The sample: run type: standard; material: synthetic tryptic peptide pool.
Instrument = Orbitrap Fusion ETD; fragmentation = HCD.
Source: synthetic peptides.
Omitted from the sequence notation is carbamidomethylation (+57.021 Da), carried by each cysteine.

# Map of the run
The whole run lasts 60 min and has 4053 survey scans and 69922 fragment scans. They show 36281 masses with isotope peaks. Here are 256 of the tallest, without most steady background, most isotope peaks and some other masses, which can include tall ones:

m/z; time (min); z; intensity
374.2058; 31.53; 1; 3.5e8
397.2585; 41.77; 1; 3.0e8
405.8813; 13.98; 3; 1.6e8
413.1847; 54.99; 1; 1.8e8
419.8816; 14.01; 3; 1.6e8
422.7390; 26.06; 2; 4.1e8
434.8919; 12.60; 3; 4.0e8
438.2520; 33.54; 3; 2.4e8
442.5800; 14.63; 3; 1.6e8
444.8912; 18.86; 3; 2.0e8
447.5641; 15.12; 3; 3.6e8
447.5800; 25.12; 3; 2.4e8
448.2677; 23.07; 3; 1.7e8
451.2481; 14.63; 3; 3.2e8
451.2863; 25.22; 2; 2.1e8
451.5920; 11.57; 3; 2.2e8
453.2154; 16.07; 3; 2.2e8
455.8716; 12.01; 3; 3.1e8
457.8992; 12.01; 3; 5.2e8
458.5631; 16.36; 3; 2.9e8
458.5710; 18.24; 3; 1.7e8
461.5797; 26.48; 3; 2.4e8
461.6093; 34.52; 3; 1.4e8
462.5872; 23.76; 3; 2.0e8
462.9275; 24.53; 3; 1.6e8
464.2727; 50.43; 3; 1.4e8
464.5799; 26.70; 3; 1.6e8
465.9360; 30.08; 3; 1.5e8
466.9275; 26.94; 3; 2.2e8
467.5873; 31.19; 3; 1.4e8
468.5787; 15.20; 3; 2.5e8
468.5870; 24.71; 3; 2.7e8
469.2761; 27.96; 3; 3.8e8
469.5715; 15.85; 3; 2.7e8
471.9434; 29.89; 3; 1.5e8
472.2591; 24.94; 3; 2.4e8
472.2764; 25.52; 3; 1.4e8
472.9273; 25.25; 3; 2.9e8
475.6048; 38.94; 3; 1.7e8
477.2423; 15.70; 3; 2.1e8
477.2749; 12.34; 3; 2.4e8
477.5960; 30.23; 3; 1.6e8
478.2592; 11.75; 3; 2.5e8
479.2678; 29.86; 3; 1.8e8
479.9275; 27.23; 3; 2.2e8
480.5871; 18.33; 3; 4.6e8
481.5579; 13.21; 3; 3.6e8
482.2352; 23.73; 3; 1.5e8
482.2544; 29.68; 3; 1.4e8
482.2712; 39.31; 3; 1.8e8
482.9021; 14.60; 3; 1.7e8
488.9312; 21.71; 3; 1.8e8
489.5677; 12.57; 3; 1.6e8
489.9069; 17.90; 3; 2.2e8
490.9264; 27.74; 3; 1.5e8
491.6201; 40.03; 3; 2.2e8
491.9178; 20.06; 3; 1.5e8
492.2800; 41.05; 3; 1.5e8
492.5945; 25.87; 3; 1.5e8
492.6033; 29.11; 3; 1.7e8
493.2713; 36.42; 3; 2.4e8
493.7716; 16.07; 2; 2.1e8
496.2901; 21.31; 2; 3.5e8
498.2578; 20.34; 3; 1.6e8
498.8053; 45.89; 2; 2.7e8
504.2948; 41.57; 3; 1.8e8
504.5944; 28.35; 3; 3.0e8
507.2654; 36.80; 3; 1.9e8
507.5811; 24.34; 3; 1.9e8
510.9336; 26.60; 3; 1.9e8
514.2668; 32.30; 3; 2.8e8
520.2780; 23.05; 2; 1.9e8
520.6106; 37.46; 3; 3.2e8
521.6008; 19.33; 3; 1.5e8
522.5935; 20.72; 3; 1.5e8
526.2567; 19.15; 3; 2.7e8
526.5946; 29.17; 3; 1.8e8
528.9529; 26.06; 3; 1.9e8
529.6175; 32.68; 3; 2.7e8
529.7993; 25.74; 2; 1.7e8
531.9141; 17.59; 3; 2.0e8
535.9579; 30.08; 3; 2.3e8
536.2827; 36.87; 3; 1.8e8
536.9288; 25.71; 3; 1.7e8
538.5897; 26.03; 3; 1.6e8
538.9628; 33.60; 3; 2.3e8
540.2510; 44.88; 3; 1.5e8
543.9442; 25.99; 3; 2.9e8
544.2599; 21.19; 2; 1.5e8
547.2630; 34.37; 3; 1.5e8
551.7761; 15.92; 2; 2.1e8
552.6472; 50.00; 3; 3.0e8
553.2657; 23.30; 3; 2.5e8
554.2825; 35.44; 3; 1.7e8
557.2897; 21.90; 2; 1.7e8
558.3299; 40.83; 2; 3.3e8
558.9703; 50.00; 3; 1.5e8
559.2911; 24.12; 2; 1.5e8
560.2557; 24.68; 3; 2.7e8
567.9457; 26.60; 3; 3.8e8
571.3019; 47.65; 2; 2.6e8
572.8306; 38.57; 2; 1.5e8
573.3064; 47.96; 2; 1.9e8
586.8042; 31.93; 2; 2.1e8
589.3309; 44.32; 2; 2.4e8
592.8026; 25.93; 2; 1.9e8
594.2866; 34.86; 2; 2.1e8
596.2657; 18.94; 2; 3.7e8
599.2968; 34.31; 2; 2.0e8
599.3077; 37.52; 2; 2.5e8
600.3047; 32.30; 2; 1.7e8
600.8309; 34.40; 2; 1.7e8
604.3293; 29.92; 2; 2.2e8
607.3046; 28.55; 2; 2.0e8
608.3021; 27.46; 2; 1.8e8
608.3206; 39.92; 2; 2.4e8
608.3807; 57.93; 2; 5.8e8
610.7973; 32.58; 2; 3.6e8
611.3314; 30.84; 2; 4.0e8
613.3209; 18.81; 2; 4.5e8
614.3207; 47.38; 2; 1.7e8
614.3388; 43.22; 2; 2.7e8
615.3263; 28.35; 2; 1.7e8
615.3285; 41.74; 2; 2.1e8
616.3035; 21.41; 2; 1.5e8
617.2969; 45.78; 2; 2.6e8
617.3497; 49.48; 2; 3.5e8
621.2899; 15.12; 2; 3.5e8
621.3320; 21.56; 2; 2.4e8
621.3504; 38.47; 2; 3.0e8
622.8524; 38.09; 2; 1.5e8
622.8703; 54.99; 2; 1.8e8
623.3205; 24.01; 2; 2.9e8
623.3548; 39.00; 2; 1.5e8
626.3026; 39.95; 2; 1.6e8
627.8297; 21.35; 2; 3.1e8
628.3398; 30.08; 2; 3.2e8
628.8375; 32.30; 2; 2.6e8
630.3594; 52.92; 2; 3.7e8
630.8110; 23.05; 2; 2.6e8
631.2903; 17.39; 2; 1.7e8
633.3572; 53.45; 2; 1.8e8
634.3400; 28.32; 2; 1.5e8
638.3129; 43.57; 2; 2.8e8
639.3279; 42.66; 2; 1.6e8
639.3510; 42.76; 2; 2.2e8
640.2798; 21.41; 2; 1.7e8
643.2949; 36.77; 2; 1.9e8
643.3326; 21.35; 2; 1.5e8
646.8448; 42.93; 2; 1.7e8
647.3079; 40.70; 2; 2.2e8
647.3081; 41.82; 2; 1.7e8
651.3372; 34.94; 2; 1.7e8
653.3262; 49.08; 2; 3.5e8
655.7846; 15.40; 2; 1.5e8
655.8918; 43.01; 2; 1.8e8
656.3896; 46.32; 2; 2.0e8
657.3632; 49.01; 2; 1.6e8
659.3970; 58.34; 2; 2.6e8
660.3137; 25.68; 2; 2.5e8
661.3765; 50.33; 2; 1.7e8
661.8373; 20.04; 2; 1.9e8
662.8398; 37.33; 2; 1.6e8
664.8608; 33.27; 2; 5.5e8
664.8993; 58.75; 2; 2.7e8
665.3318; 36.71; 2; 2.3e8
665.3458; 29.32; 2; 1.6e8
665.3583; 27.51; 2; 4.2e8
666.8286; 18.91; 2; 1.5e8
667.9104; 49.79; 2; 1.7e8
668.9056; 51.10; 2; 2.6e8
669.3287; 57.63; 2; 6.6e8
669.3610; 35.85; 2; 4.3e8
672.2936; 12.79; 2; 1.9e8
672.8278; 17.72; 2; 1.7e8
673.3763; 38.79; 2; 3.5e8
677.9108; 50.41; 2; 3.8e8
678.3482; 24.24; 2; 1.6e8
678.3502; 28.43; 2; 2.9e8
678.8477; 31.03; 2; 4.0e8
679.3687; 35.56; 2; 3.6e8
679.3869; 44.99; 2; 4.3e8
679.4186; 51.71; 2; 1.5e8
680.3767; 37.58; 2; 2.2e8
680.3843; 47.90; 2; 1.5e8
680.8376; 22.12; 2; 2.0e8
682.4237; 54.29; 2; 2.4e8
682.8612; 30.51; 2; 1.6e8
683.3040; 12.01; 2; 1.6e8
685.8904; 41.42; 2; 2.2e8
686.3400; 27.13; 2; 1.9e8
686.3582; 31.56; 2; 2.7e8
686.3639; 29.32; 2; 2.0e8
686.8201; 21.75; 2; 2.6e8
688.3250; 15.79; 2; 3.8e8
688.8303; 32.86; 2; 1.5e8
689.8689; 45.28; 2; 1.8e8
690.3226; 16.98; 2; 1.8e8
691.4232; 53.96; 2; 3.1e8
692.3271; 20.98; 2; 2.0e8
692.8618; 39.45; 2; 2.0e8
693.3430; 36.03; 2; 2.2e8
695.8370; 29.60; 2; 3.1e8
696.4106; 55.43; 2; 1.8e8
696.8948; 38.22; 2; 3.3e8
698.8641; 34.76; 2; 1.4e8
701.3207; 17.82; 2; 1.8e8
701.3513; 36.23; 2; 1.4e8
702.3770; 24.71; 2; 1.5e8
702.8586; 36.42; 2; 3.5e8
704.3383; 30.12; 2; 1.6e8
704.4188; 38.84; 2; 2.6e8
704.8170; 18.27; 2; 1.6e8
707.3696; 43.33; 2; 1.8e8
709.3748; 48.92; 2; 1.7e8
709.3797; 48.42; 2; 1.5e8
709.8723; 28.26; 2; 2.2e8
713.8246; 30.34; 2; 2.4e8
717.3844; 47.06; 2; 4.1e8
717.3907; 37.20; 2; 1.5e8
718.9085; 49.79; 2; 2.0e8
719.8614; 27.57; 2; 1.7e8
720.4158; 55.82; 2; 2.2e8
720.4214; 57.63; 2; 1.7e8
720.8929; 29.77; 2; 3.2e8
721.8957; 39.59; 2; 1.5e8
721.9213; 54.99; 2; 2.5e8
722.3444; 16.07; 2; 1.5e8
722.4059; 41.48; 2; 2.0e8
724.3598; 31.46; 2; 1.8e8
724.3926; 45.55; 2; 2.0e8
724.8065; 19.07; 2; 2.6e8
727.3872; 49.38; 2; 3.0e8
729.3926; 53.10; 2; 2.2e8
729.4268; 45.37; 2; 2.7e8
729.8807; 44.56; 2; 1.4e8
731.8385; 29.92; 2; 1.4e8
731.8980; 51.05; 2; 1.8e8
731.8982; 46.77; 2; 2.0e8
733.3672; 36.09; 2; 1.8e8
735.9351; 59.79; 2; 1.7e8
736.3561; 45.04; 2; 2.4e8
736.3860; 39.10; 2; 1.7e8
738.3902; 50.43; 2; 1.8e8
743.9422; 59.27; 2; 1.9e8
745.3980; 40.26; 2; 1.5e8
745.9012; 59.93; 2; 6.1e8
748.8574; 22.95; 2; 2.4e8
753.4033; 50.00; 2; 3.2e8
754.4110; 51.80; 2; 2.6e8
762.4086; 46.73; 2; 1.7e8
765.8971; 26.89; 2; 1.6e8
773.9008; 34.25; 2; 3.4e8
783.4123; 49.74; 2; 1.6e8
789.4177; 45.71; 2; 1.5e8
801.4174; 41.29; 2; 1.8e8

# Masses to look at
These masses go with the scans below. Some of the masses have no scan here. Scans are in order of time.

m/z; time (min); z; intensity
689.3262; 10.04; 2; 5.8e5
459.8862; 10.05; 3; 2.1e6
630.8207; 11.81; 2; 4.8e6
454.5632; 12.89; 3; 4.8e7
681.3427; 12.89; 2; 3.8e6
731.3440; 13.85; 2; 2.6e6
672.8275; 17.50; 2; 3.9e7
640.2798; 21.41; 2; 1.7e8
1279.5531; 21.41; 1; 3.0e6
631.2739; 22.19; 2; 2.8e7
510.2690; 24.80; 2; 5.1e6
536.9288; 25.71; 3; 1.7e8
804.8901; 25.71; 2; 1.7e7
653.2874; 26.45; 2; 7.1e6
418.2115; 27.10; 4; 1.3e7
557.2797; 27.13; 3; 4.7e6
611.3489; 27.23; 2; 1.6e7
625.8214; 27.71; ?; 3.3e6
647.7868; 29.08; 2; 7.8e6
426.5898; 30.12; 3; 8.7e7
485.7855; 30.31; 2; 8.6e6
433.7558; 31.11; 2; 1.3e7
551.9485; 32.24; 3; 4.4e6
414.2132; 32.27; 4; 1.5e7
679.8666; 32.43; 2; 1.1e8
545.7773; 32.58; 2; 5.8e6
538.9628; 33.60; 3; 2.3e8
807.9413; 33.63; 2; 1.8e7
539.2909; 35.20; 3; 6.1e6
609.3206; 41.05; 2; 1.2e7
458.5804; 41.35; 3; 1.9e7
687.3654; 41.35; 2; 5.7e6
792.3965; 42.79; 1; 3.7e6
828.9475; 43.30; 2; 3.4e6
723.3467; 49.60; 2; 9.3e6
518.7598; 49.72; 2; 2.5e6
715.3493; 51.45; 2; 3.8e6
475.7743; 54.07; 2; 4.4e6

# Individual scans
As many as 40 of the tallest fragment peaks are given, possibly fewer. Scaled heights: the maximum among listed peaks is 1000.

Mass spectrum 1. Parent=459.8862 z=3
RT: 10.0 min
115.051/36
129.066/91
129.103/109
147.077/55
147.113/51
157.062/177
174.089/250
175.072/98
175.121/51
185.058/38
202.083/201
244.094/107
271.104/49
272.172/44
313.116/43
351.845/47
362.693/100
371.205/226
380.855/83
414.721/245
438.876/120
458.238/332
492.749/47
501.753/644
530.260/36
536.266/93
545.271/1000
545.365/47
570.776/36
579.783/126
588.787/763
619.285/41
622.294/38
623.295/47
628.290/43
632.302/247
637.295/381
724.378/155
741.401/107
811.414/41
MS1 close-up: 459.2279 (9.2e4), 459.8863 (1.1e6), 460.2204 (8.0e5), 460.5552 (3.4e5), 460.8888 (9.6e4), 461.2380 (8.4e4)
ID: NSSSSSSPSERPR
Confidence: very strong, 99%
Alternatives: none close
Ion assignments:
- 147.077: internal SS-CO
- 157.062: internal SS-H2O
- 174.089: a2
- 175.072: internal SS
- 175.121: y1
- 185.058: b2-NH3
- 202.083: b2
- 271.104: b3-H2O
- 272.172: y2
- 362.693: y6-NH3++
- 371.205: y6++
- 414.721: y7++
- 458.238: y8++
- 492.749: y9-H2O++
- 501.753: y9++
- 536.266: y10-H2O++
- 545.271: y10++
- 579.783: y11-H2O++
- 588.787: y11++
- 623.295: y12-H2O++
- 632.302: y12++
- 724.378: y6-NH3
- 741.401: y6
- 811.414: y7-NH3

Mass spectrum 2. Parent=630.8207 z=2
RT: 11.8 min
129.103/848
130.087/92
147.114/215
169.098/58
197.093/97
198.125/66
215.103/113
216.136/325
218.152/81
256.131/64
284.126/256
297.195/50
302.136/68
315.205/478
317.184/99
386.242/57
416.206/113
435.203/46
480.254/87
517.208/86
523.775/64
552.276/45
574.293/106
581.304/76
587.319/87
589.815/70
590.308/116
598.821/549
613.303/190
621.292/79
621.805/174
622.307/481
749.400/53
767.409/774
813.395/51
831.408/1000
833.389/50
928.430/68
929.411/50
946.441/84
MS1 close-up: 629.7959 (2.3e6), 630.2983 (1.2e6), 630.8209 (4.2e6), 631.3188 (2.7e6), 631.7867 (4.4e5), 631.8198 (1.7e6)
ID: (ac)-ATSKPM(ox)GGSAPAK
Confidence: strong, 90%
Alternatives: none close
Ion assignments:
- 129.103: y1-H2O
- 130.087: y1-NH3
- 147.114: y1
- 169.098: internal AP
- 197.093: b2-H2O
- 198.125: internal SK-H2O
- 215.103: b2
- 216.136: internal SK
- 218.152: y2
- 256.131: internal SAP
- 284.126: b3-H2O
- 297.195: y3-H2O
- 302.136: b3
- 315.205: y3
- 317.184: internal TSK
- 386.242: y4
- 416.206: y9++
- 480.254: y10++
- 517.208: internal PM(ox)GGSA
- 523.775: y11++
- 574.293: y12++
- 587.319: y7
- 598.821: parent-CH4SO++
- 622.307: parent-NH3++
- 767.409: y9-CH4SO
- 813.395: y9-H2O
- 831.408: y9
- 928.430: b10-H2O
- 929.411: b10-NH3
- 946.441: b10

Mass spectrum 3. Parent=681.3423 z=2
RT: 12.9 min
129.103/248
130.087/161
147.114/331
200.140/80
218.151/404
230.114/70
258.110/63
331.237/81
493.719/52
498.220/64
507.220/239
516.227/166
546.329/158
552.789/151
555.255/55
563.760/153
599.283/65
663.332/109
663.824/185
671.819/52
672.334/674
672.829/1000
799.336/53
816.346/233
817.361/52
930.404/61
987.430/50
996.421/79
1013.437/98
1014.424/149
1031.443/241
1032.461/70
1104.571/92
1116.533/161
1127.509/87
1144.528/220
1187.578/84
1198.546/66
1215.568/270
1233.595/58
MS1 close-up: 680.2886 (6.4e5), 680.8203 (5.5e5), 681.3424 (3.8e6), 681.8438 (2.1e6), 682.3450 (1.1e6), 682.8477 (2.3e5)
ID: QETGREDGGTLAK
Confidence: very strong, 99%
Alternatives: none close
Ion assignments:
- 129.103: y1-H2O
- 130.087: y1-NH3
- 147.114: y1
- 200.140: y2-H2O
- 218.151: y2
- 230.114: a2
- 258.110: b2
- 331.237: y3
- 507.220: b10-H2O++
- 516.227: b10++
- 546.329: y6
- 552.789: y11++
- 555.255: b5-NH3
- 563.760: b11-H2O++
- 599.283: b12-H2O++
- 672.334: parent-H2O++
- 672.829: parent-NH3++
- 799.336: b7-NH3
- 816.346: b7
- 817.361: b7 isotope
- 930.404: b9
- 1013.437: b10-H2O
- 1014.424: b10-NH3
- 1031.443: b10
- 1032.461: b10 isotope
- 1104.571: y11
- 1116.533: a11
- 1127.509: b11-NH3
- 1144.528: b11
- 1187.578: a12
- 1198.546: b12-NH3
- 1215.568: b12

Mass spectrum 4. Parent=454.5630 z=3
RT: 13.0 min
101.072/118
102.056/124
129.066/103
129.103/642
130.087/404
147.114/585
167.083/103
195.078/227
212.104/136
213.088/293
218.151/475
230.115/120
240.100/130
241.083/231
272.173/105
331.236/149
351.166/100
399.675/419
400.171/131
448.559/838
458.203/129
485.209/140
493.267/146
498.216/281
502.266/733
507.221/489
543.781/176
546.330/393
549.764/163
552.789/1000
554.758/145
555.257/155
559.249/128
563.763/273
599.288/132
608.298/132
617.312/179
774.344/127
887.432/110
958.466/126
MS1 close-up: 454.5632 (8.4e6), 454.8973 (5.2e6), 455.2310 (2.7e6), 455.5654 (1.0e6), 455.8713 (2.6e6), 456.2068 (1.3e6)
The same neutral mass as scan 3, in a different charge state and at about the same time. The peaks in common include that scan's y1, y2, y3, y6 and y11++.
ID: QETGREDGGTLAK
Confidence: very strong, 99%
Alternatives: none close
Ion assignments:
- 101.072: a1
- 102.056: imm E
- 129.103: y1-H2O
- 130.087: y1-NH3
- 147.114: y1
- 218.151: y2
- 230.115: a2
- 240.100: b2-H2O
- 241.083: b2-NH3
- 331.236: y3
- 351.166: b6++
- 399.675: b7-H2O++
- 400.171: b7-NH3++
- 448.559: parent-H2O+++
- 458.203: internal GRED
- 502.266: y10++
- 507.221: b10-H2O++
- 543.781: y11-H2O++
- 546.330: y6
- 552.789: y11++
- 555.257: b5-NH3
- 563.763: b11-H2O++
- 599.288: b12-H2O++
- 617.312: y12++

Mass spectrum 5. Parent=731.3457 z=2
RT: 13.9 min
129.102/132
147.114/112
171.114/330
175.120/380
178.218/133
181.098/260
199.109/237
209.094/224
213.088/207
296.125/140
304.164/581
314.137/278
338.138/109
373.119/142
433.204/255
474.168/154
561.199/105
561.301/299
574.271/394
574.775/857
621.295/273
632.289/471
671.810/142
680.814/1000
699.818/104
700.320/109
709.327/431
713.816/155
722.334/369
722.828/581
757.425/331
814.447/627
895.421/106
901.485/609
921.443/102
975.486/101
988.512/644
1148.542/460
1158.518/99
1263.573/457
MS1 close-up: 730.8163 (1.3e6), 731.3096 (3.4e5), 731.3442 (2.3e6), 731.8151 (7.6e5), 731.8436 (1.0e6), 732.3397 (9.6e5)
ID: TPDCSSGPVKEER
Confidence: strong, 90%
Alternatives: none close
Ion assignments:
- 171.114: a2
- 175.120: y1
- 181.098: b2-H2O
- 199.109: b2
- 213.088: internal PD
- 296.125: b3-H2O
- 304.164: y2
- 314.137: b3
- 373.119: internal PDC
- 433.204: y3
- 474.168: b4
- 561.199: b5
- 561.301: y4
- 574.775: y10++
- 632.289: y11++
- 671.810: y12-H2O++
- 680.814: y12++
- 722.334: parent-H2O++
- 722.828: parent-NH3++
- 757.425: y6
- 814.447: y7
- 901.485: y8
- 988.512: y9
- 1148.542: y10
- 1158.518: b11
- 1263.573: y11

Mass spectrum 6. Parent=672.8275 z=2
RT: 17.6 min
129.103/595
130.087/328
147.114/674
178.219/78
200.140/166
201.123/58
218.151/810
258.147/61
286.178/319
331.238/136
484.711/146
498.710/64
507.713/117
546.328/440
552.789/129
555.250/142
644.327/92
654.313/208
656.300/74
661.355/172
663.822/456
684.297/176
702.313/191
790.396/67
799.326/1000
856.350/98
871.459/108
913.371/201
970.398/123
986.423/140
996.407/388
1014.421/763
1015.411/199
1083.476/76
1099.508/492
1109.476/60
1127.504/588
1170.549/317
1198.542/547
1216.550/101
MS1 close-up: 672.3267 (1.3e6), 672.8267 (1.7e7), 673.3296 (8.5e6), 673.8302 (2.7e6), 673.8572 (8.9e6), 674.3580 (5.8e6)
Compared with scan 4, this peptide measures about 17.03 Da lighter. The peaks in common include scan 4's y1, y2, y3, y6 and y11++.
ID: (pyro)-QETGREDGGTLAK
Confidence: very strong, 99%
Alternatives: none close
Ion assignments:
- 129.103: y1-H2O
- 130.087: y1-NH3
- 147.114: y1
- 200.140: y2-H2O
- 201.123: y2-NH3
- 218.151: y2
- 286.178: internal TLA
- 331.238: y3
- 498.710: b10-H2O++
- 507.713: b10++
- 546.328: y6
- 552.789: y11++
- 555.250: b5
- 644.327: y7-NH3
- 656.300: a6
- 661.355: y7
- 663.822: parent-H2O++
- 684.297: b6
- 790.396: y8
- 799.326: b7
- 856.350: b8
- 913.371: b9
- 986.423: a10
- 996.407: b10-H2O
- 1014.421: b10
- 1015.411: b10 isotope
- 1099.508: a11
- 1127.504: b11
- 1170.549: a12
- 1198.542: b12

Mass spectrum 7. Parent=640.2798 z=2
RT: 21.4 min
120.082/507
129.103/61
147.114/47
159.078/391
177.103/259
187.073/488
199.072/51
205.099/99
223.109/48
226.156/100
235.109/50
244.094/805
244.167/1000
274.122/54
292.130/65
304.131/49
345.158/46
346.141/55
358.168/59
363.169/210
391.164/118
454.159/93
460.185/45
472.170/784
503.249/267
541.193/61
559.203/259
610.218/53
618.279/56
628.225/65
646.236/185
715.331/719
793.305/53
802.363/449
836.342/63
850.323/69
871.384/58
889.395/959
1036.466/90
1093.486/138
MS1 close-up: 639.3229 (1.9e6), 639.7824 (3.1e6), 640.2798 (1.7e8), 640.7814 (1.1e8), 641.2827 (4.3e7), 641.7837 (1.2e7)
ID: DAGFSSPDGSDPK
Confidence: very strong, 99%
Alternatives: none close
Ion assignments:
- 120.082: imm F
- 129.103: y1-H2O
- 147.114: y1
- 159.078: a2
- 177.103: internal GF-CO
- 187.073: b2
- 205.099: internal GF
- 226.156: y2-H2O
- 235.109: internal FS
- 244.094: b3
- 244.167: y2
- 274.122: internal GFS-H2O
- 292.130: internal GFS
- 358.168: y7++
- 363.169: a4
- 391.164: b4
- 460.185: b5-H2O
- 472.170: internal PDGSD
- 503.249: y5
- 618.279: y6
- 715.331: y7
- 802.363: y8
- 871.384: y9-H2O
- 889.395: y9
- 1036.466: y10
- 1093.486: y11

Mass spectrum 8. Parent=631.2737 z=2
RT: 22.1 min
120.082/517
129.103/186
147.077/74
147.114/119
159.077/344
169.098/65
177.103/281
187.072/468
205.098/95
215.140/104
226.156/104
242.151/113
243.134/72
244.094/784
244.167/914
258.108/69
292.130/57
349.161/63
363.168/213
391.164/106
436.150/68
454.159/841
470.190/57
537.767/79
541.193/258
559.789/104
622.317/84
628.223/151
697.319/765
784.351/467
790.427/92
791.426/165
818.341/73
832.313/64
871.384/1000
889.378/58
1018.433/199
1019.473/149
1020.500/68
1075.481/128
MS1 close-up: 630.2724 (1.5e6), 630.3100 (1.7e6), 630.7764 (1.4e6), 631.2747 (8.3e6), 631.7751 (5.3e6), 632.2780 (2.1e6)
ID: DAGFSSPDGSD(-h2o)PK
Confidence: very weak, 35%
Alternatives: DAGFSSPD(-h2o)GSDPK (very weak, 35%); DAGFSSPDGS(-h2o)DPK (very weak, 20%)
The site of the modification is ambiguous.
Ion assignments (top candidate):
- 120.082: imm F
- 129.103: y1-H2O
- 147.114: y1
- 159.077: a2
- 177.103: internal GF-CO
- 187.072: b2
- 205.098: internal GF
- 226.156: y2-H2O
- 244.094: b3
- 244.167: y2
- 292.130: internal GFS
- 349.161: y7++
- 363.168: a4
- 391.164: b4
- 454.159: internal PDGSD(-h2o)
- 697.319: y7
- 784.351: y8
- 871.384: y9
- 1075.481: y11

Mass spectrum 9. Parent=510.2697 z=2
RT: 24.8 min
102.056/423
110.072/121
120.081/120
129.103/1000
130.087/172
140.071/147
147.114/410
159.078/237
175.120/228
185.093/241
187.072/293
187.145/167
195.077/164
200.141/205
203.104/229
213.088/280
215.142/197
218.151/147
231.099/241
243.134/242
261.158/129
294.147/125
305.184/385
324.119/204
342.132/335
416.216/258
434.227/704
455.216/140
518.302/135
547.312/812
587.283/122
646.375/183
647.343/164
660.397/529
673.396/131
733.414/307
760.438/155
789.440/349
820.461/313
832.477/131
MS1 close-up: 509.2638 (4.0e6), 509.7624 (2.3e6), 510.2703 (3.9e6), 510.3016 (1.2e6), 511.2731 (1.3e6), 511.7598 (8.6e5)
ID: ETELIESAK
Confidence: very strong, 99%
Alternatives: none close
Ion assignments:
- 102.056: a1
- 129.103: y1-H2O
- 130.087: y1-NH3
- 147.114: y1
- 159.078: internal SA
- 200.141: y2-H2O
- 203.104: a2
- 213.088: b2-H2O
- 215.142: internal EL-CO
- 218.151: y2
- 231.099: b2
- 243.134: internal EL
- 305.184: y3
- 342.132: b3-H2O
- 416.216: y4-H2O
- 434.227: y4
- 455.216: b4-H2O
- 547.312: y5
- 660.397: y6
- 789.440: y7

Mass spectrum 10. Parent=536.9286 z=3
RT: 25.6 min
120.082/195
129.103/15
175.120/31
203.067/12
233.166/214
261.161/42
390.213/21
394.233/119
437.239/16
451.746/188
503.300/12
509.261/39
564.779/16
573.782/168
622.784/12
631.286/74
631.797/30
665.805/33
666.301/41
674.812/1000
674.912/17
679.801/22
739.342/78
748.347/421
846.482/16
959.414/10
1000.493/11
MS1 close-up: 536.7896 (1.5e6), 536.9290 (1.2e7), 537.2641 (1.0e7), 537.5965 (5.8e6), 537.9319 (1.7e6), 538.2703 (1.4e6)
ID: LFSDEDDRQINTR
Confidence: very strong, 99%
Alternatives: none close
Ion assignments:
- 120.082: imm F
- 175.120: y1
- 203.067: internal SD
- 233.166: a2
- 261.161: b2
- 390.213: y3
- 394.233: y6++
- 451.746: y7++
- 503.300: y4
- 509.261: y8++
- 564.779: y9-H2O++
- 573.782: y9++
- 622.784: y10-NH3++
- 665.805: y11-H2O++
- 666.301: y11-NH3++
- 674.812: y11++
- 739.342: y12-H2O++
- 748.347: y12++
- 1000.493: y8-NH3

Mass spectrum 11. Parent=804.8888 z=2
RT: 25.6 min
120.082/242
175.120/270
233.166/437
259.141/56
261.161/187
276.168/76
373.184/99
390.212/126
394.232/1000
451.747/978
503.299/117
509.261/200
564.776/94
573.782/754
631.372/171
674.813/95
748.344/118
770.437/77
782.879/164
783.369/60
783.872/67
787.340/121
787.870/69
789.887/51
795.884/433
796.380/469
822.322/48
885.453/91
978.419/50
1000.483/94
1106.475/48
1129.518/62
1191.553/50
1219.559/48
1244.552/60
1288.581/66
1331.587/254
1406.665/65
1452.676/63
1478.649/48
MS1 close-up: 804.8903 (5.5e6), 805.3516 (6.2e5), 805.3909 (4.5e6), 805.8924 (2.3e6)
Same neutral mass as scan 10, at another charge and at about the same time. Shared peaks include that scan's y3, y4, y6++, y7++, y8++, y9++, y11++ and y12++.
ID: LFSDEDDRQINTR
Confidence: very strong, 99%
Alternatives: none close
Ion assignments:
- 120.082: imm F
- 175.120: y1
- 233.166: a2
- 259.141: y2-NH3
- 261.161: b2
- 276.168: y2
- 373.184: y3-NH3
- 390.212: y3
- 394.232: y6++
- 451.747: y7++
- 503.299: y4
- 509.261: y8++
- 564.776: y9-H2O++
- 573.782: y9++
- 674.813: y11++
- 748.344: y12++
- 770.437: y6-NH3
- 795.884: parent-H2O++
- 796.380: parent-NH3++
- 822.322: b7
- 885.453: y7-NH3
- 978.419: b8
- 1000.483: y8-NH3
- 1106.475: b9
- 1129.518: y9-NH3
- 1219.559: b10
- 1244.552: y10-NH3
- 1331.587: y11-NH3
- 1478.649: y12-NH3

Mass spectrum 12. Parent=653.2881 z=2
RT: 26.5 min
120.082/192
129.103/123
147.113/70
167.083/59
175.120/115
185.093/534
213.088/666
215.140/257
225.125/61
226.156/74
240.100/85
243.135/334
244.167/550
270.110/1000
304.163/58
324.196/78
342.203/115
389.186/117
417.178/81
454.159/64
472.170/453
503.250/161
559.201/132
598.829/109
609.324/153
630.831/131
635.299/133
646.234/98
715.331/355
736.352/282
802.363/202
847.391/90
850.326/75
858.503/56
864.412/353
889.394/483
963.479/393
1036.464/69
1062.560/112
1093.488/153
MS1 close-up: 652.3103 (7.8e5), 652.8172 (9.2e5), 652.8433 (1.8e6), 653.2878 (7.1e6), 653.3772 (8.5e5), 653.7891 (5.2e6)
Relative to scan 7, this peptide measures about 26.02 Da heavier. Shared peaks include that scan's y1, y2, y5, y7, y8, y9, y10 and y11. Moved by the same mass: that scan's b2 to 213.088, b3 to 270.110, b4 to 417.178.
ID: (+26)-DAGFSSPDGSDPK
Confidence: strong, 85%
Alternatives: none close
Ion assignments:
- 120.082: imm F
- 129.103: y1-H2O
- 147.113: y1
- 185.093: a2
- 213.088: b2
- 226.156: y2-H2O
- 244.167: y2
- 270.110: b3
- 389.186: a4
- 417.178: b4
- 472.170: internal PDGSD
- 503.250: y5
- 715.331: y7
- 802.363: y8
- 889.394: y9
- 1036.464: y10
- 1093.488: y11

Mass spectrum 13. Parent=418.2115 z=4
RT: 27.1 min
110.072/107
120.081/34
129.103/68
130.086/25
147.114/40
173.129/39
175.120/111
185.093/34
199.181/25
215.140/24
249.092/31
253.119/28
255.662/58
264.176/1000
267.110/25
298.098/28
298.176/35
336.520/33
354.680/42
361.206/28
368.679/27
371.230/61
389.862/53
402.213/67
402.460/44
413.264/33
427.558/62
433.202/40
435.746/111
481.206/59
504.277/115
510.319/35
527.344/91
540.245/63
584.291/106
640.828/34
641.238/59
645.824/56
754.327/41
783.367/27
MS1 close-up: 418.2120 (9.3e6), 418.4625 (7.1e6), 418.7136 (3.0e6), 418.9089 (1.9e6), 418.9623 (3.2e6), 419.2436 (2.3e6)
ID: M(ox)ELLCHEVDPVRR
Confidence: very strong, 99%
Alternatives: none close
Ion assignments:
- 110.072: imm H
- 175.120: y1
- 249.092: a2
- 255.662: y4-NH3++
- 264.176: y4++
- 267.110: internal HE
- 298.098: internal CH
- 336.520: y8+++
- 389.862: y9+++
- 402.213: parent-CH4SO++++
- 402.460: parent-CH4SO++++ isotope
- 413.264: y3-NH3
- 427.558: y10+++
- 435.746: y7++
- 481.206: internal HEVD
- 504.277: y8++
- 510.319: y4-NH3
- 527.344: y4
- 584.291: y9++
- 640.828: y10++

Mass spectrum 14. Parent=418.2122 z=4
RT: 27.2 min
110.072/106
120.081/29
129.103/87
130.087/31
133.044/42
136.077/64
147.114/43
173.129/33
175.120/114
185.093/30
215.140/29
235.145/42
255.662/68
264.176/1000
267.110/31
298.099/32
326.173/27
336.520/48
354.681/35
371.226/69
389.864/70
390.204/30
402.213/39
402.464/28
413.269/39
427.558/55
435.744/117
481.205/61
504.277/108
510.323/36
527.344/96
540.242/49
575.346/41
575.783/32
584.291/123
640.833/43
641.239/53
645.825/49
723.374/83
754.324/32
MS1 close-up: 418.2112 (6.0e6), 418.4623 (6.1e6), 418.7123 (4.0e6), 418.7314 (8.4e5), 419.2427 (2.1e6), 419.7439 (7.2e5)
The same precursor as scan 13 and at about the same time. Recurring here: that scan's y4++, y7++, y8++, y8+++, y9++, y9+++, y10++ and y10+++.
ID: M(ox)ELLCHEVDPVRR
Confidence: very strong, 99%
Alternatives: none close
Ion assignments:
- 110.072: imm H
- 133.044: imm C(cam)
- 175.120: y1
- 255.662: y4-NH3++
- 264.176: y4++
- 267.110: internal HE
- 298.099: internal CH
- 326.173: b3-CH4SO
- 336.520: y8+++
- 371.226: y6++
- 389.864: y9+++
- 390.204: y9+++ isotope
- 402.213: parent-CH4SO++++
- 402.464: parent-CH4SO++++ isotope
- 413.269: y3-NH3
- 427.558: y10+++
- 435.744: y7++
- 481.205: internal HEVD
- 504.277: y8++
- 510.323: y4-NH3
- 527.344: y4
- 575.783: y9-NH3++
- 584.291: y9++
- 640.833: y10++

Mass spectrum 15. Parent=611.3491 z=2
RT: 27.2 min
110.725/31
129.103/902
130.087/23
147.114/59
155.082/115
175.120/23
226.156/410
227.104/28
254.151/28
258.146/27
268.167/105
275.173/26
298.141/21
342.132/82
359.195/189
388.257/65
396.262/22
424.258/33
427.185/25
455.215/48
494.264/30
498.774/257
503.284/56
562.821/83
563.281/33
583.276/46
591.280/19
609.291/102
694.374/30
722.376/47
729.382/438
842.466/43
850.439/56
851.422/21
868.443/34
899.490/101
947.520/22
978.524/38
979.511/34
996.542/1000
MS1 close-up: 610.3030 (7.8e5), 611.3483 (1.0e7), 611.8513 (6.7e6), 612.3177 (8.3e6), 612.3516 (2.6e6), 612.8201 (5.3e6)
ID: PKPGLPEDLQK
Confidence: very strong, 99%
Alternatives: none close
Ion assignments:
- 129.103: y1-H2O
- 130.087: y1-NH3
- 147.114: y1
- 155.082: internal PG
- 226.156: b2
- 227.104: internal PE
- 258.146: y2-NH3
- 268.167: internal PGL
- 275.173: y2
- 342.132: internal PED
- 388.257: y3
- 396.262: internal KPGL
- 455.215: internal LPED
- 494.264: internal PGLPE
- 498.774: y9++
- 503.284: y4
- 562.821: y10++
- 583.276: internal PEDLQ
- 609.291: internal PGLPED
- 729.382: y6
- 842.466: y7
- 899.490: y8
- 947.520: b9
- 978.524: y9-H2O
- 979.511: y9-NH3
- 996.542: y9

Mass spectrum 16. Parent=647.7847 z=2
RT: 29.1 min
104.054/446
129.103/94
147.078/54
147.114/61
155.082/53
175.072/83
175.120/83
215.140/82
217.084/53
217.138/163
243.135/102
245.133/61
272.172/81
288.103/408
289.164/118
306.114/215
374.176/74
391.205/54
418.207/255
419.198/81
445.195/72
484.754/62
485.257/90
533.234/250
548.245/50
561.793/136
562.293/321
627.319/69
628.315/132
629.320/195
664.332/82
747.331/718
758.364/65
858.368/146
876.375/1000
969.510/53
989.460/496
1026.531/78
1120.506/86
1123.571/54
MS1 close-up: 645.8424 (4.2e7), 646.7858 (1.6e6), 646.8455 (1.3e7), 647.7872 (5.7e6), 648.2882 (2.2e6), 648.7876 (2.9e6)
ID: SSMLEVDDEGGR
Confidence: very strong, 99%
Alternatives: none close
Ion assignments:
- 104.054: imm M
- 147.078: a2
- 175.072: b2
- 175.120: y1
- 215.140: internal LE-CO
- 217.138: internal ML-CO
- 243.135: internal LE
- 245.133: internal ML
- 288.103: b3-H2O
- 289.164: y3
- 306.114: b3
- 374.176: internal MLE
- 391.205: a4
- 418.207: y4
- 419.198: b4
- 533.234: y5
- 548.245: b5
- 747.331: y7
- 858.368: y8-H2O
- 876.375: y8
- 989.460: y9
- 1120.506: y10

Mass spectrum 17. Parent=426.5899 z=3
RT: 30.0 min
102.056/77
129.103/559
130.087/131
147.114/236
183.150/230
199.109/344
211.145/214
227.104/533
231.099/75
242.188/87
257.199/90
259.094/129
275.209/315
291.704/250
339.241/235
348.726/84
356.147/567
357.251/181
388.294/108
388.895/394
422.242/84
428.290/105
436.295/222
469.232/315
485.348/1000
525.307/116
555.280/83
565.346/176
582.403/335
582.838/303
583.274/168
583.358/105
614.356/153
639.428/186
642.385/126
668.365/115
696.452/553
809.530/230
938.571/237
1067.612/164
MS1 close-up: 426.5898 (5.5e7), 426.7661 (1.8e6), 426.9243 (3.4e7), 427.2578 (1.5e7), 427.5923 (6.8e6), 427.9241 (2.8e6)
ID: LLARKNM(ox)VSTK at M+1
Confidence: moderate, 65%
Alternatives: none close
Ion assignments:
- 129.103: y1-H2O
- 130.087: y1-NH3
- 147.114: y1
- 291.704: b5++
- 348.726: b6++
- 422.242: b7++
- 436.295: b4-H2O
- 582.403: b5
- 696.452: b6

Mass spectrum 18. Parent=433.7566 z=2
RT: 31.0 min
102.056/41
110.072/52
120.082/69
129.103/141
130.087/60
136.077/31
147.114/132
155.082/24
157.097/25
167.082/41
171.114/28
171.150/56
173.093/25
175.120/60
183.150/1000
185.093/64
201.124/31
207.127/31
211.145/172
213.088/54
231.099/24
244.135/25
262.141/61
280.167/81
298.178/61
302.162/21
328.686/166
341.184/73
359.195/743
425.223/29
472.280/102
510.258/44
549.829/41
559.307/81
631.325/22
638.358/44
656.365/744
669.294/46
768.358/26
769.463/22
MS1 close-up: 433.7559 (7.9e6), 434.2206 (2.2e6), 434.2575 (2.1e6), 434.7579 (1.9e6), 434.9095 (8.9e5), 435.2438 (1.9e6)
ID: PIPSLPDK
Confidence: very strong, 99%
Alternatives: none close
Ion assignments:
- 129.103: y1-H2O
- 130.087: y1-NH3
- 147.114: y1
- 157.097: internal PS-CO
- 167.082: internal PS-H2O
- 183.150: a2
- 185.093: internal PS
- 201.124: internal SL
- 211.145: b2
- 213.088: internal PD
- 244.135: y2-H2O
- 262.141: y2
- 280.167: internal IPS-H2O
- 298.178: internal IPS
- 328.686: y6++
- 341.184: y3-H2O
- 359.195: y3
- 472.280: y4
- 510.258: internal PSLPD
- 559.307: y5
- 638.358: y6-H2O
- 656.365: y6

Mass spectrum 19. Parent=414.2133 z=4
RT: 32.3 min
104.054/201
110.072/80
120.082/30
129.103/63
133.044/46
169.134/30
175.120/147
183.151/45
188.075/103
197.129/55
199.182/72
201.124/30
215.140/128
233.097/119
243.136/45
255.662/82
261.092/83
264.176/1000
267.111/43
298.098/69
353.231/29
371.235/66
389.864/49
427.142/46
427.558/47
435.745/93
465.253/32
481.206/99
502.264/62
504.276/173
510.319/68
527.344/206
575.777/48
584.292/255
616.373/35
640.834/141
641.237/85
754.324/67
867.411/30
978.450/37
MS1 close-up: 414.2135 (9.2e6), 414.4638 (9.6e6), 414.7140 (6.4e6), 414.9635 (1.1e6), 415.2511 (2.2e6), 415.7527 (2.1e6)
Relative to scan 13, this peptide measures about 15.99 Da lighter. Recurring here: scan 13's y4, y4++, y7++, y8++, y9++, y9+++, y10++ and y10+++.
ID: MELLCHEVDPVRR
Confidence: very strong, 99%
Alternatives: none close
Ion assignments:
- 104.054: imm M
- 110.072: imm H
- 133.044: imm C(cam)
- 169.134: internal PV-CO
- 175.120: y1
- 197.129: internal PV
- 215.140: internal EL-CO
- 233.097: a2
- 243.136: internal EL
- 255.662: y4-NH3++
- 261.092: b2
- 264.176: y4++
- 267.111: internal HE
- 298.098: internal CH
- 353.231: internal PVR
- 389.864: y9+++
- 427.142: internal CHE
- 427.558: y10+++
- 435.745: y7++
- 465.253: y11+++
- 481.206: internal HEVD
- 504.276: y8++
- 510.319: y4-NH3
- 527.344: y4
- 575.777: y9-NH3++
- 584.292: y9++
- 640.834: y10++

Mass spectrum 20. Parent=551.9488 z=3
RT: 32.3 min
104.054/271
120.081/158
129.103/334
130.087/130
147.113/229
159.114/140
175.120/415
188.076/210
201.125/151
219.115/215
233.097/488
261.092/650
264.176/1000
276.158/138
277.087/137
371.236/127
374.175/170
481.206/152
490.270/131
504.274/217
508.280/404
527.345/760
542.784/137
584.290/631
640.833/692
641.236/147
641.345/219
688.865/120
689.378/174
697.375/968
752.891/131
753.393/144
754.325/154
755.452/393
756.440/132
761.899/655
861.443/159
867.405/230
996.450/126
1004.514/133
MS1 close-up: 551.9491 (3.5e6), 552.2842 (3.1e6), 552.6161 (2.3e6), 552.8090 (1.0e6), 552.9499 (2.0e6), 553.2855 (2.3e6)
Same neutral mass as scan 19, at another charge and at about the same time. The peaks in common include that scan's b2, y1, y4, y4++, y8++, y9++ and y10++.
ID: MELLCHEVDPVRR
Confidence: very strong, 99%
Alternatives: none close
Ion assignments:
- 104.054: imm M
- 175.120: y1
- 233.097: a2
- 261.092: b2
- 264.176: y4++
- 374.175: b3
- 481.206: internal HEVD
- 504.274: y8++
- 527.345: y4
- 584.290: y9++
- 640.833: y10++
- 641.345: y10++ isotope
- 688.865: y11-NH3++
- 689.378: y11-NH3++ isotope
- 697.375: y11++
- 752.891: y12-H2O++
- 753.393: y12-NH3++
- 761.899: y12++

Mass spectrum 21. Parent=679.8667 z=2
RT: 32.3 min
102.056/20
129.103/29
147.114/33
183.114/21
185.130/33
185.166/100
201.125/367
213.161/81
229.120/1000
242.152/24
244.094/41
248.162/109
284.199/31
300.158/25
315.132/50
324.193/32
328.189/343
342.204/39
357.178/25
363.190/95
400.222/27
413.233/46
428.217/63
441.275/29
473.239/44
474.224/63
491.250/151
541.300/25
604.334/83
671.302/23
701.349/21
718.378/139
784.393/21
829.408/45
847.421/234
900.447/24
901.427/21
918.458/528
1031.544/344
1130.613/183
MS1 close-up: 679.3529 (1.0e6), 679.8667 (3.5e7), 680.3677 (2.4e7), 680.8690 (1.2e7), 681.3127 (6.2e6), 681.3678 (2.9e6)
ID: VEVLAENIQDTK
Confidence: very strong, 99%
Alternatives: none close
Ion assignments:
- 102.056: imm E
- 129.103: y1-H2O
- 147.114: y1
- 185.130: internal LA
- 185.166: internal VL-CO
- 201.125: a2
- 213.161: internal VL
- 229.120: b2
- 242.152: internal IQ
- 244.094: internal EN
- 248.162: y2
- 284.199: internal VLA
- 315.132: internal AEN
- 324.193: internal EVL-H2O
- 328.189: b3
- 342.204: internal EVL
- 357.178: internal ENI
- 363.190: y3
- 428.217: internal LAEN
- 441.275: b4
- 473.239: y4-H2O
- 474.224: y4-NH3
- 491.250: y4
- 604.334: y5
- 701.349: y6-NH3
- 718.378: y6
- 829.408: y7-H2O
- 847.421: y7
- 900.447: y8-H2O
- 901.427: y8-NH3
- 918.458: y8
- 1031.544: y9
- 1130.613: y10

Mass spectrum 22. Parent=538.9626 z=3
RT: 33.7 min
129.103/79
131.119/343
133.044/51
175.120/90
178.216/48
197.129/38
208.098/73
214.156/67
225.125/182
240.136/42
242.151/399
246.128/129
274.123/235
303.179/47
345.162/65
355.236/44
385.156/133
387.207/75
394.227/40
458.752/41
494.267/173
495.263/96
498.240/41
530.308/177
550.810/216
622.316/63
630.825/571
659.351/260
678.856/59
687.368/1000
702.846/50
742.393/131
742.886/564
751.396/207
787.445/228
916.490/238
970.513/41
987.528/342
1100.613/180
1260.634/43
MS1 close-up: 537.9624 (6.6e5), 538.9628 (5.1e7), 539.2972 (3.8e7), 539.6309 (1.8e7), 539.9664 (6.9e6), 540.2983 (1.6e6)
ID: LQLCLAEKENLQR
Confidence: very strong, 99%
Alternatives: none close
Ion assignments:
- 133.044: imm C(cam)
- 175.120: y1
- 214.156: a2
- 225.125: b2-NH3
- 242.151: b2
- 246.128: internal LC-CO
- 274.123: internal LC
- 303.179: y2
- 345.162: internal CLA
- 355.236: b3
- 387.207: internal LCL
- 394.227: y6++
- 458.752: y7++
- 494.267: y8++
- 498.240: b4-NH3
- 530.308: y4
- 550.810: y9++
- 622.316: y10-NH3++
- 630.825: y10++
- 659.351: y5
- 678.856: y11-NH3++
- 687.368: y11++
- 742.393: y12-H2O++
- 742.886: y12-NH3++
- 751.396: y12++
- 787.445: y6
- 916.490: y7
- 987.528: y8
- 1100.613: y9
- 1260.634: y10

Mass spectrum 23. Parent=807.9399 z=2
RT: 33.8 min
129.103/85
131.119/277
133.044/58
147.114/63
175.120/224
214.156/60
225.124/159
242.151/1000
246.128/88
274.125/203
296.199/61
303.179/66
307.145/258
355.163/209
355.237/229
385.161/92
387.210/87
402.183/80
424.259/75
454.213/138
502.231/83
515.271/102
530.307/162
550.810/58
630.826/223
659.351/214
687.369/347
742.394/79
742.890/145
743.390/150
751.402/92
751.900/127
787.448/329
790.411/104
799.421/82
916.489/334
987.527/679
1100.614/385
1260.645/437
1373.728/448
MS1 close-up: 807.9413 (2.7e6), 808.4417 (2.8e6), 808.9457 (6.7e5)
The same neutral mass as scan 22, at another charge and at about the same time. Recurring here: scan 22's y7, y8, y9, y9++, y10, y10++, y11++ and y12++.
ID: LQLCLAEKENLQR
Confidence: very strong, 99%
Alternatives: none close
Ion assignments:
- 133.044: imm C(cam)
- 175.120: y1
- 214.156: a2
- 225.124: b2-NH3
- 242.151: b2
- 246.128: internal LC-CO
- 274.125: internal LC
- 303.179: y2
- 355.237: b3
- 387.210: internal LCL
- 402.183: internal QLC
- 515.271: b4
- 530.307: y4
- 550.810: y9++
- 630.826: y10++
- 659.351: y5
- 687.369: y11++
- 742.394: y12-H2O++
- 742.890: y12-NH3++
- 743.390: y12-NH3++ isotope
- 751.402: y12++
- 751.900: y12++ isotope
- 787.448: y6
- 799.421: parent-NH3++
- 916.489: y7
- 987.527: y8
- 1100.614: y9
- 1260.645: y10
- 1373.728: y11

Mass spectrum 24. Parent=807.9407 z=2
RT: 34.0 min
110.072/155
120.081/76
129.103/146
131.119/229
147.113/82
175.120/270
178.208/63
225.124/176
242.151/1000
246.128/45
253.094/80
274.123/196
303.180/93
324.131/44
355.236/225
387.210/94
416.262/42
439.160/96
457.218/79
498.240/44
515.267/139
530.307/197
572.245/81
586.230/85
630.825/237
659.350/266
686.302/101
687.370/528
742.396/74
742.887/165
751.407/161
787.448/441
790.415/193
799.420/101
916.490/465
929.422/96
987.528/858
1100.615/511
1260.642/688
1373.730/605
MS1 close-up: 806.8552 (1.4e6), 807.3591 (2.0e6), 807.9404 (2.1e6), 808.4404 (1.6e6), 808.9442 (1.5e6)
The same neutral mass as scan 22, at another charge and at about the same time. Recurring here: scan 22's y5, y6, y7, y8, y9, y10, y10++ and y11++.
ID: LQLCLAEKENLQR
Confidence: very strong, 99%
Alternatives: none close
Ion assignments:
- 175.120: y1
- 225.124: b2-NH3
- 242.151: b2
- 246.128: internal LC-CO
- 274.123: internal LC
- 303.180: y2
- 355.236: b3
- 387.210: internal LCL
- 416.262: y3
- 498.240: b4-NH3
- 515.267: b4
- 530.307: y4
- 630.825: y10++
- 659.350: y5
- 687.370: y11++
- 742.396: y12-H2O++
- 742.887: y12-NH3++
- 787.448: y6
- 799.420: parent-NH3++
- 916.490: y7
- 987.528: y8
- 1100.615: y9
- 1260.642: y10
- 1373.730: y11

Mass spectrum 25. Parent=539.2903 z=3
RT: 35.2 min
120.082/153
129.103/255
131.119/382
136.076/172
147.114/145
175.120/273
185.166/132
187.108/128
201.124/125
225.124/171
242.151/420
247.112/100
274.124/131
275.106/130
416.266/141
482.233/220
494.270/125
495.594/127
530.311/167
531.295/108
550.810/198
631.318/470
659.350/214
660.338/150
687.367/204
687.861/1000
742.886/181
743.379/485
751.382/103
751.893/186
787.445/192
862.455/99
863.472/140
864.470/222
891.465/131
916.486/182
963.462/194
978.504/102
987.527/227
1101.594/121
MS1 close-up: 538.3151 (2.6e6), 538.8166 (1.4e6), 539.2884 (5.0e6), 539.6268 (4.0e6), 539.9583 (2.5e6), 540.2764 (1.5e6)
ID: no peptide assigned

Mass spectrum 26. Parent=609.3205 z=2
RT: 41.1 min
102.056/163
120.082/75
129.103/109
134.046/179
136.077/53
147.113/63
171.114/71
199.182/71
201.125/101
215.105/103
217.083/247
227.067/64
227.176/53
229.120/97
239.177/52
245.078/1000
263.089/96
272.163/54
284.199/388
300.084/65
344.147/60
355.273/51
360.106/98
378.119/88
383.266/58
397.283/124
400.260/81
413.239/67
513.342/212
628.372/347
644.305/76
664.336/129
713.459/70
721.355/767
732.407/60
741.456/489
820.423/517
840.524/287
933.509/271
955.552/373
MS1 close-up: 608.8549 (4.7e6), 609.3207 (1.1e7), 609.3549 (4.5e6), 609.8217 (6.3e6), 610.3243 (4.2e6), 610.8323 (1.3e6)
ID: KSLALDIVDED
Confidence: very strong, 99%
Alternatives: none close
Ion assignments:
- 102.056: imm E
- 134.046: y1
- 201.125: internal SL
- 215.105: internal VD
- 229.120: internal LD
- 245.078: y2-H2O
- 263.089: y2
- 272.163: internal SLA
- 344.147: internal VDE
- 360.106: y3-H2O
- 378.119: y3
- 400.260: b4
- 413.239: internal LALD
- 513.342: b5
- 628.372: b6
- 713.459: a7
- 741.456: b7
- 840.524: b8
- 955.552: b9

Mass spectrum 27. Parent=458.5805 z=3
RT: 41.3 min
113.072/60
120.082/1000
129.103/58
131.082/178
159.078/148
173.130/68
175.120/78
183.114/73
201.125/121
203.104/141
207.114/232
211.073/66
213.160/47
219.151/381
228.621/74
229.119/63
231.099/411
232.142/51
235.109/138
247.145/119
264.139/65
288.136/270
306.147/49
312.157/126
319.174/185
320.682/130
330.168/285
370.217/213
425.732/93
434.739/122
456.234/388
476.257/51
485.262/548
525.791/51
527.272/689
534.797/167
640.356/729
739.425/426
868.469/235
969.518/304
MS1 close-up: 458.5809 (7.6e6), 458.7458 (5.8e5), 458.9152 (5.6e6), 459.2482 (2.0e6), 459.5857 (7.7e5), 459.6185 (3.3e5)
ID: ASFVTEVLAHSGR
Confidence: very strong, 99%
Alternatives: none close
Ion assignments:
- 120.082: imm F
- 131.082: a2
- 159.078: b2
- 173.130: internal VT-CO
- 175.120: y1
- 183.114: internal VT-H2O
- 201.125: internal VT
- 203.104: internal TE-CO
- 207.114: internal SF-CO
- 213.160: internal VL
- 219.151: internal FV-CO
- 228.621: y4++
- 229.119: internal EV
- 231.099: internal TE
- 232.142: y2
- 235.109: internal SF
- 247.145: internal FV
- 264.139: y5++
- 288.136: b3-H2O
- 306.147: b3
- 312.157: internal VTE-H2O
- 319.174: y3
- 320.682: y6++
- 330.168: internal VTE
- 370.217: y7++
- 425.732: y8-H2O++
- 434.739: y8++
- 456.234: y4
- 476.257: y9-H2O++
- 485.262: y9++
- 525.791: y10-H2O++
- 527.272: y5
- 534.797: y10++
- 640.356: y6
- 739.425: y7
- 868.469: y8
- 969.518: y9

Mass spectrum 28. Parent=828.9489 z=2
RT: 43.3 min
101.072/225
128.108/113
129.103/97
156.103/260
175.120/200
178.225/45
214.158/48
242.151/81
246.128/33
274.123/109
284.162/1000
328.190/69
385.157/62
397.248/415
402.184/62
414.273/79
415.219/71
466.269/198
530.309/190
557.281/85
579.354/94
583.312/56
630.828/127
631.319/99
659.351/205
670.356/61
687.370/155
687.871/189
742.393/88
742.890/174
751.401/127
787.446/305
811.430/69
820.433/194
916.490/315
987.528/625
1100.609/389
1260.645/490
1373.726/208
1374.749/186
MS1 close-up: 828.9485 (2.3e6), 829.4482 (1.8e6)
Against scan 24, this peptide measures about 42.02 Da heavier. Shared peaks include that scan's y6, y7, y8, y9, y10, y10++, y11 and y11++. Moved by the same mass: scan 24's b2 to 284.162, b3 to 397.248, b4 to 557.281.
ID: (ac)-LQLCLAEKENLQR
Confidence: strong, 90%
Alternatives: none close
Ion assignments:
- 101.072: imm Q
- 128.108: a1
- 156.103: b1
- 175.120: y1
- 214.158: internal QL-CO
- 242.151: internal QL
- 246.128: internal LC-CO
- 274.123: internal LC
- 284.162: b2
- 397.248: b3
- 402.184: internal QLC
- 530.309: y4
- 557.281: b4
- 630.828: y10++
- 631.319: y10++ isotope
- 659.351: y5
- 687.370: y11++
- 687.871: y11++ isotope
- 742.393: y12-H2O++
- 742.890: y12-NH3++
- 751.401: y12++
- 787.446: y6
- 820.433: parent-NH3++
- 916.490: y7
- 987.528: y8
- 1100.609: y9
- 1260.645: y10
- 1373.726: y11
- 1374.749: y11 isotope

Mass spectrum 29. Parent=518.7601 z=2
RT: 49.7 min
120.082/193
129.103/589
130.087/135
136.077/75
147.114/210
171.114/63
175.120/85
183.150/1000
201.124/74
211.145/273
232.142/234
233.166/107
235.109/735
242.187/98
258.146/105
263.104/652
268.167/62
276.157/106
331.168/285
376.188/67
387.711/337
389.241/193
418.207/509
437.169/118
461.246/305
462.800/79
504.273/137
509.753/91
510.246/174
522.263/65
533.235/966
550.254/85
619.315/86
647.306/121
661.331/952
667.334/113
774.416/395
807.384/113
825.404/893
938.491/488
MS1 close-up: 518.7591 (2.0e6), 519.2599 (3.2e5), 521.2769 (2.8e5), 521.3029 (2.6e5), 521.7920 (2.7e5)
ID: DFLKDGEGR
Confidence: very strong, 99%
Alternatives: none close
Ion assignments:
- 120.082: imm F
- 175.120: y1
- 232.142: y2
- 235.109: a2
- 242.187: internal LK
- 263.104: b2
- 331.168: y6++
- 376.188: b3
- 387.711: y7++
- 418.207: y4
- 461.246: y8++
- 509.753: parent-H2O++
- 510.246: parent-NH3++
- 533.235: y5
- 619.315: b5
- 661.331: y6
- 774.416: y7

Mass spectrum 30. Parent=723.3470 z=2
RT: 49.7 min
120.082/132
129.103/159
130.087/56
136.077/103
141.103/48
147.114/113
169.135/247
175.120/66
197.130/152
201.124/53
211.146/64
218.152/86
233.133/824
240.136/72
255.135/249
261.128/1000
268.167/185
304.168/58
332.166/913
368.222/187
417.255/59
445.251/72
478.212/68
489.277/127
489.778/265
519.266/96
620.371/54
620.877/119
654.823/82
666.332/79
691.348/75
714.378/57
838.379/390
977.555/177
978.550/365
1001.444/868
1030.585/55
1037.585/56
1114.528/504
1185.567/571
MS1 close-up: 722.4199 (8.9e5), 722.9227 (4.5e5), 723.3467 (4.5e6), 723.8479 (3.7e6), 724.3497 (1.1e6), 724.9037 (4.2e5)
ID: M(ox)LAIYDGFD(-h2o)GFAK
Confidence: moderate, 80%
Alternatives: none close
Ion assignments:
- 120.082: imm F
- 129.103: y1-H2O
- 130.087: y1-NH3
- 136.077: imm Y
- 147.114: y1
- 197.130: b2-CH4SO
- 201.124: y2-NH3
- 218.152: y2
- 233.133: a2
- 261.128: b2
- 268.167: b3-CH4SO
- 304.168: a3
- 332.166: b3
- 417.255: a4
- 445.251: b4
- 519.266: y5
- 666.332: y6
- 691.348: parent-CH4SO++
- 838.379: y8
- 1001.444: y9
- 1114.528: y10
- 1185.567: y11

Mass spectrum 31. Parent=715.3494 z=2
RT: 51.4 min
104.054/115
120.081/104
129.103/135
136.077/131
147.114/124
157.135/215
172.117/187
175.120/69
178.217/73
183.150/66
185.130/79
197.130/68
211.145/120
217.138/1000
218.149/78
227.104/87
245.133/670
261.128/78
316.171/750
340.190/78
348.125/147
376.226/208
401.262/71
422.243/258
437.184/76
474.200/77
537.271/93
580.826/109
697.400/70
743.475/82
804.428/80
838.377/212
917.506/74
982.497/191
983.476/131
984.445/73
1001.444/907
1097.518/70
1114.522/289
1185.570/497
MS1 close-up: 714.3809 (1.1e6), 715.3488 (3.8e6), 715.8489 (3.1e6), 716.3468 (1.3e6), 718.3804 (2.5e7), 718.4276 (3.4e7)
ID: MLAIYD(-h2o)GFDGFAK
Confidence: moderate, 80%
Alternatives: MLAIYDGFD(-h2o)GFAK (very weak, 5%)
The site of the modification is ambiguous.
Ion assignments (top candidate):
- 104.054: imm M
- 120.081: imm F
- 129.103: y1-H2O
- 136.077: imm Y
- 147.114: y1
- 157.135: internal LA-CO
- 185.130: internal LA
- 217.138: a2
- 218.149: y2
- 245.133: b2
- 316.171: b3
- 422.243: y4
- 537.271: y5
- 838.377: y8
- 1001.444: y9
- 1114.522: y10
- 1185.570: y11

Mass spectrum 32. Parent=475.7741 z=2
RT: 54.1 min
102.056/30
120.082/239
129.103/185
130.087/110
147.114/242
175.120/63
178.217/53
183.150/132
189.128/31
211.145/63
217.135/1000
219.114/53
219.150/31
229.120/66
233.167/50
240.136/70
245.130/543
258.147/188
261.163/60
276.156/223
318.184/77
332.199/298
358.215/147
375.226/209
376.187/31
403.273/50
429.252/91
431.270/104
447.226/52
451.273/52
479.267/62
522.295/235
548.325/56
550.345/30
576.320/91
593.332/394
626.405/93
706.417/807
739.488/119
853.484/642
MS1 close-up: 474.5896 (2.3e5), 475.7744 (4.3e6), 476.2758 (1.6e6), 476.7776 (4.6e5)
ID: PFLAFVEK
Confidence: very strong, 99%
Alternatives: none close
Ion assignments:
- 102.056: imm E
- 120.082: imm F
- 129.103: y1-H2O
- 130.087: y1-NH3
- 147.114: y1
- 217.135: a2
- 219.114: internal AF
- 229.120: internal VE
- 233.167: internal FL-CO
- 245.130: b2
- 258.147: y2-H2O
- 261.163: internal FL
- 276.156: y2
- 318.184: internal AFV
- 332.199: internal FLA
- 358.215: b3
- 375.226: y3
- 376.187: internal FVE
- 429.252: b4
- 431.270: internal LAFV
- 447.226: internal AFVE
- 479.267: internal FLAF
- 522.295: y4
- 548.325: a5
- 576.320: b5
- 593.332: y5
- 706.417: y6
- 853.484: y7

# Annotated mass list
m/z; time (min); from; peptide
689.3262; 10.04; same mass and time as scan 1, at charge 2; NSSSSSSPSERPR
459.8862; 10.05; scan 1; NSSSSSSPSERPR
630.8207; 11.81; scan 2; (ac)-ATSKPM(ox)GGSAPAK
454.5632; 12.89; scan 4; QETGREDGGTLAK
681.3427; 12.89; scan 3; QETGREDGGTLAK
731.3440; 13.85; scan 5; TPDCSSGPVKEER
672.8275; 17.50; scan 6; (pyro)-QETGREDGGTLAK
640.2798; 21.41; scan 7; DAGFSSPDGSDPK
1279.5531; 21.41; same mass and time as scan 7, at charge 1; DAGFSSPDGSDPK
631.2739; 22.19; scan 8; DAGFSSPDGSD(-h2o)PK (site uncertain)
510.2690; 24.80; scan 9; ETELIESAK
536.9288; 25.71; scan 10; LFSDEDDRQINTR
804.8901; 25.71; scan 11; LFSDEDDRQINTR
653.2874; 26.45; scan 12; (+26)-DAGFSSPDGSDPK
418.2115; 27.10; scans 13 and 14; M(ox)ELLCHEVDPVRR
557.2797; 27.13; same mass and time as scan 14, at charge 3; M(ox)ELLCHEVDPVRR
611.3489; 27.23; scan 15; PKPGLPEDLQK
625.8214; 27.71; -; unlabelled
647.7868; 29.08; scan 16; SSMLEVDDEGGR
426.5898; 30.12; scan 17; LLARKNM(ox)VSTK at M+1 (uncertain)
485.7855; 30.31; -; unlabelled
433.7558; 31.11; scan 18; PIPSLPDK
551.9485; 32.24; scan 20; MELLCHEVDPVRR
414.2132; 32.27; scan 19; MELLCHEVDPVRR
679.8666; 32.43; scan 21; VEVLAENIQDTK
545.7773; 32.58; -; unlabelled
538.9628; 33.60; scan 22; LQLCLAEKENLQR
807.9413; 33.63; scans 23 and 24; LQLCLAEKENLQR
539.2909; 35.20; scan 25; unlabelled
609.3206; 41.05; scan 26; KSLALDIVDED
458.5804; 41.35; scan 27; ASFVTEVLAHSGR
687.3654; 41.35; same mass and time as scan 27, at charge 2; ASFVTEVLAHSGR
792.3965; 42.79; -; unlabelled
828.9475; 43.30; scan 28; (ac)-LQLCLAEKENLQR
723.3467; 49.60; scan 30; M(ox)LAIYDGFD(-h2o)GFAK (uncertain)
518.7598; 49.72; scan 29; DFLKDGEGR
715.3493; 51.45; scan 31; MLAIYD(-h2o)GFDGFAK (site uncertain)
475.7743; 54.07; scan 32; PFLAFVEK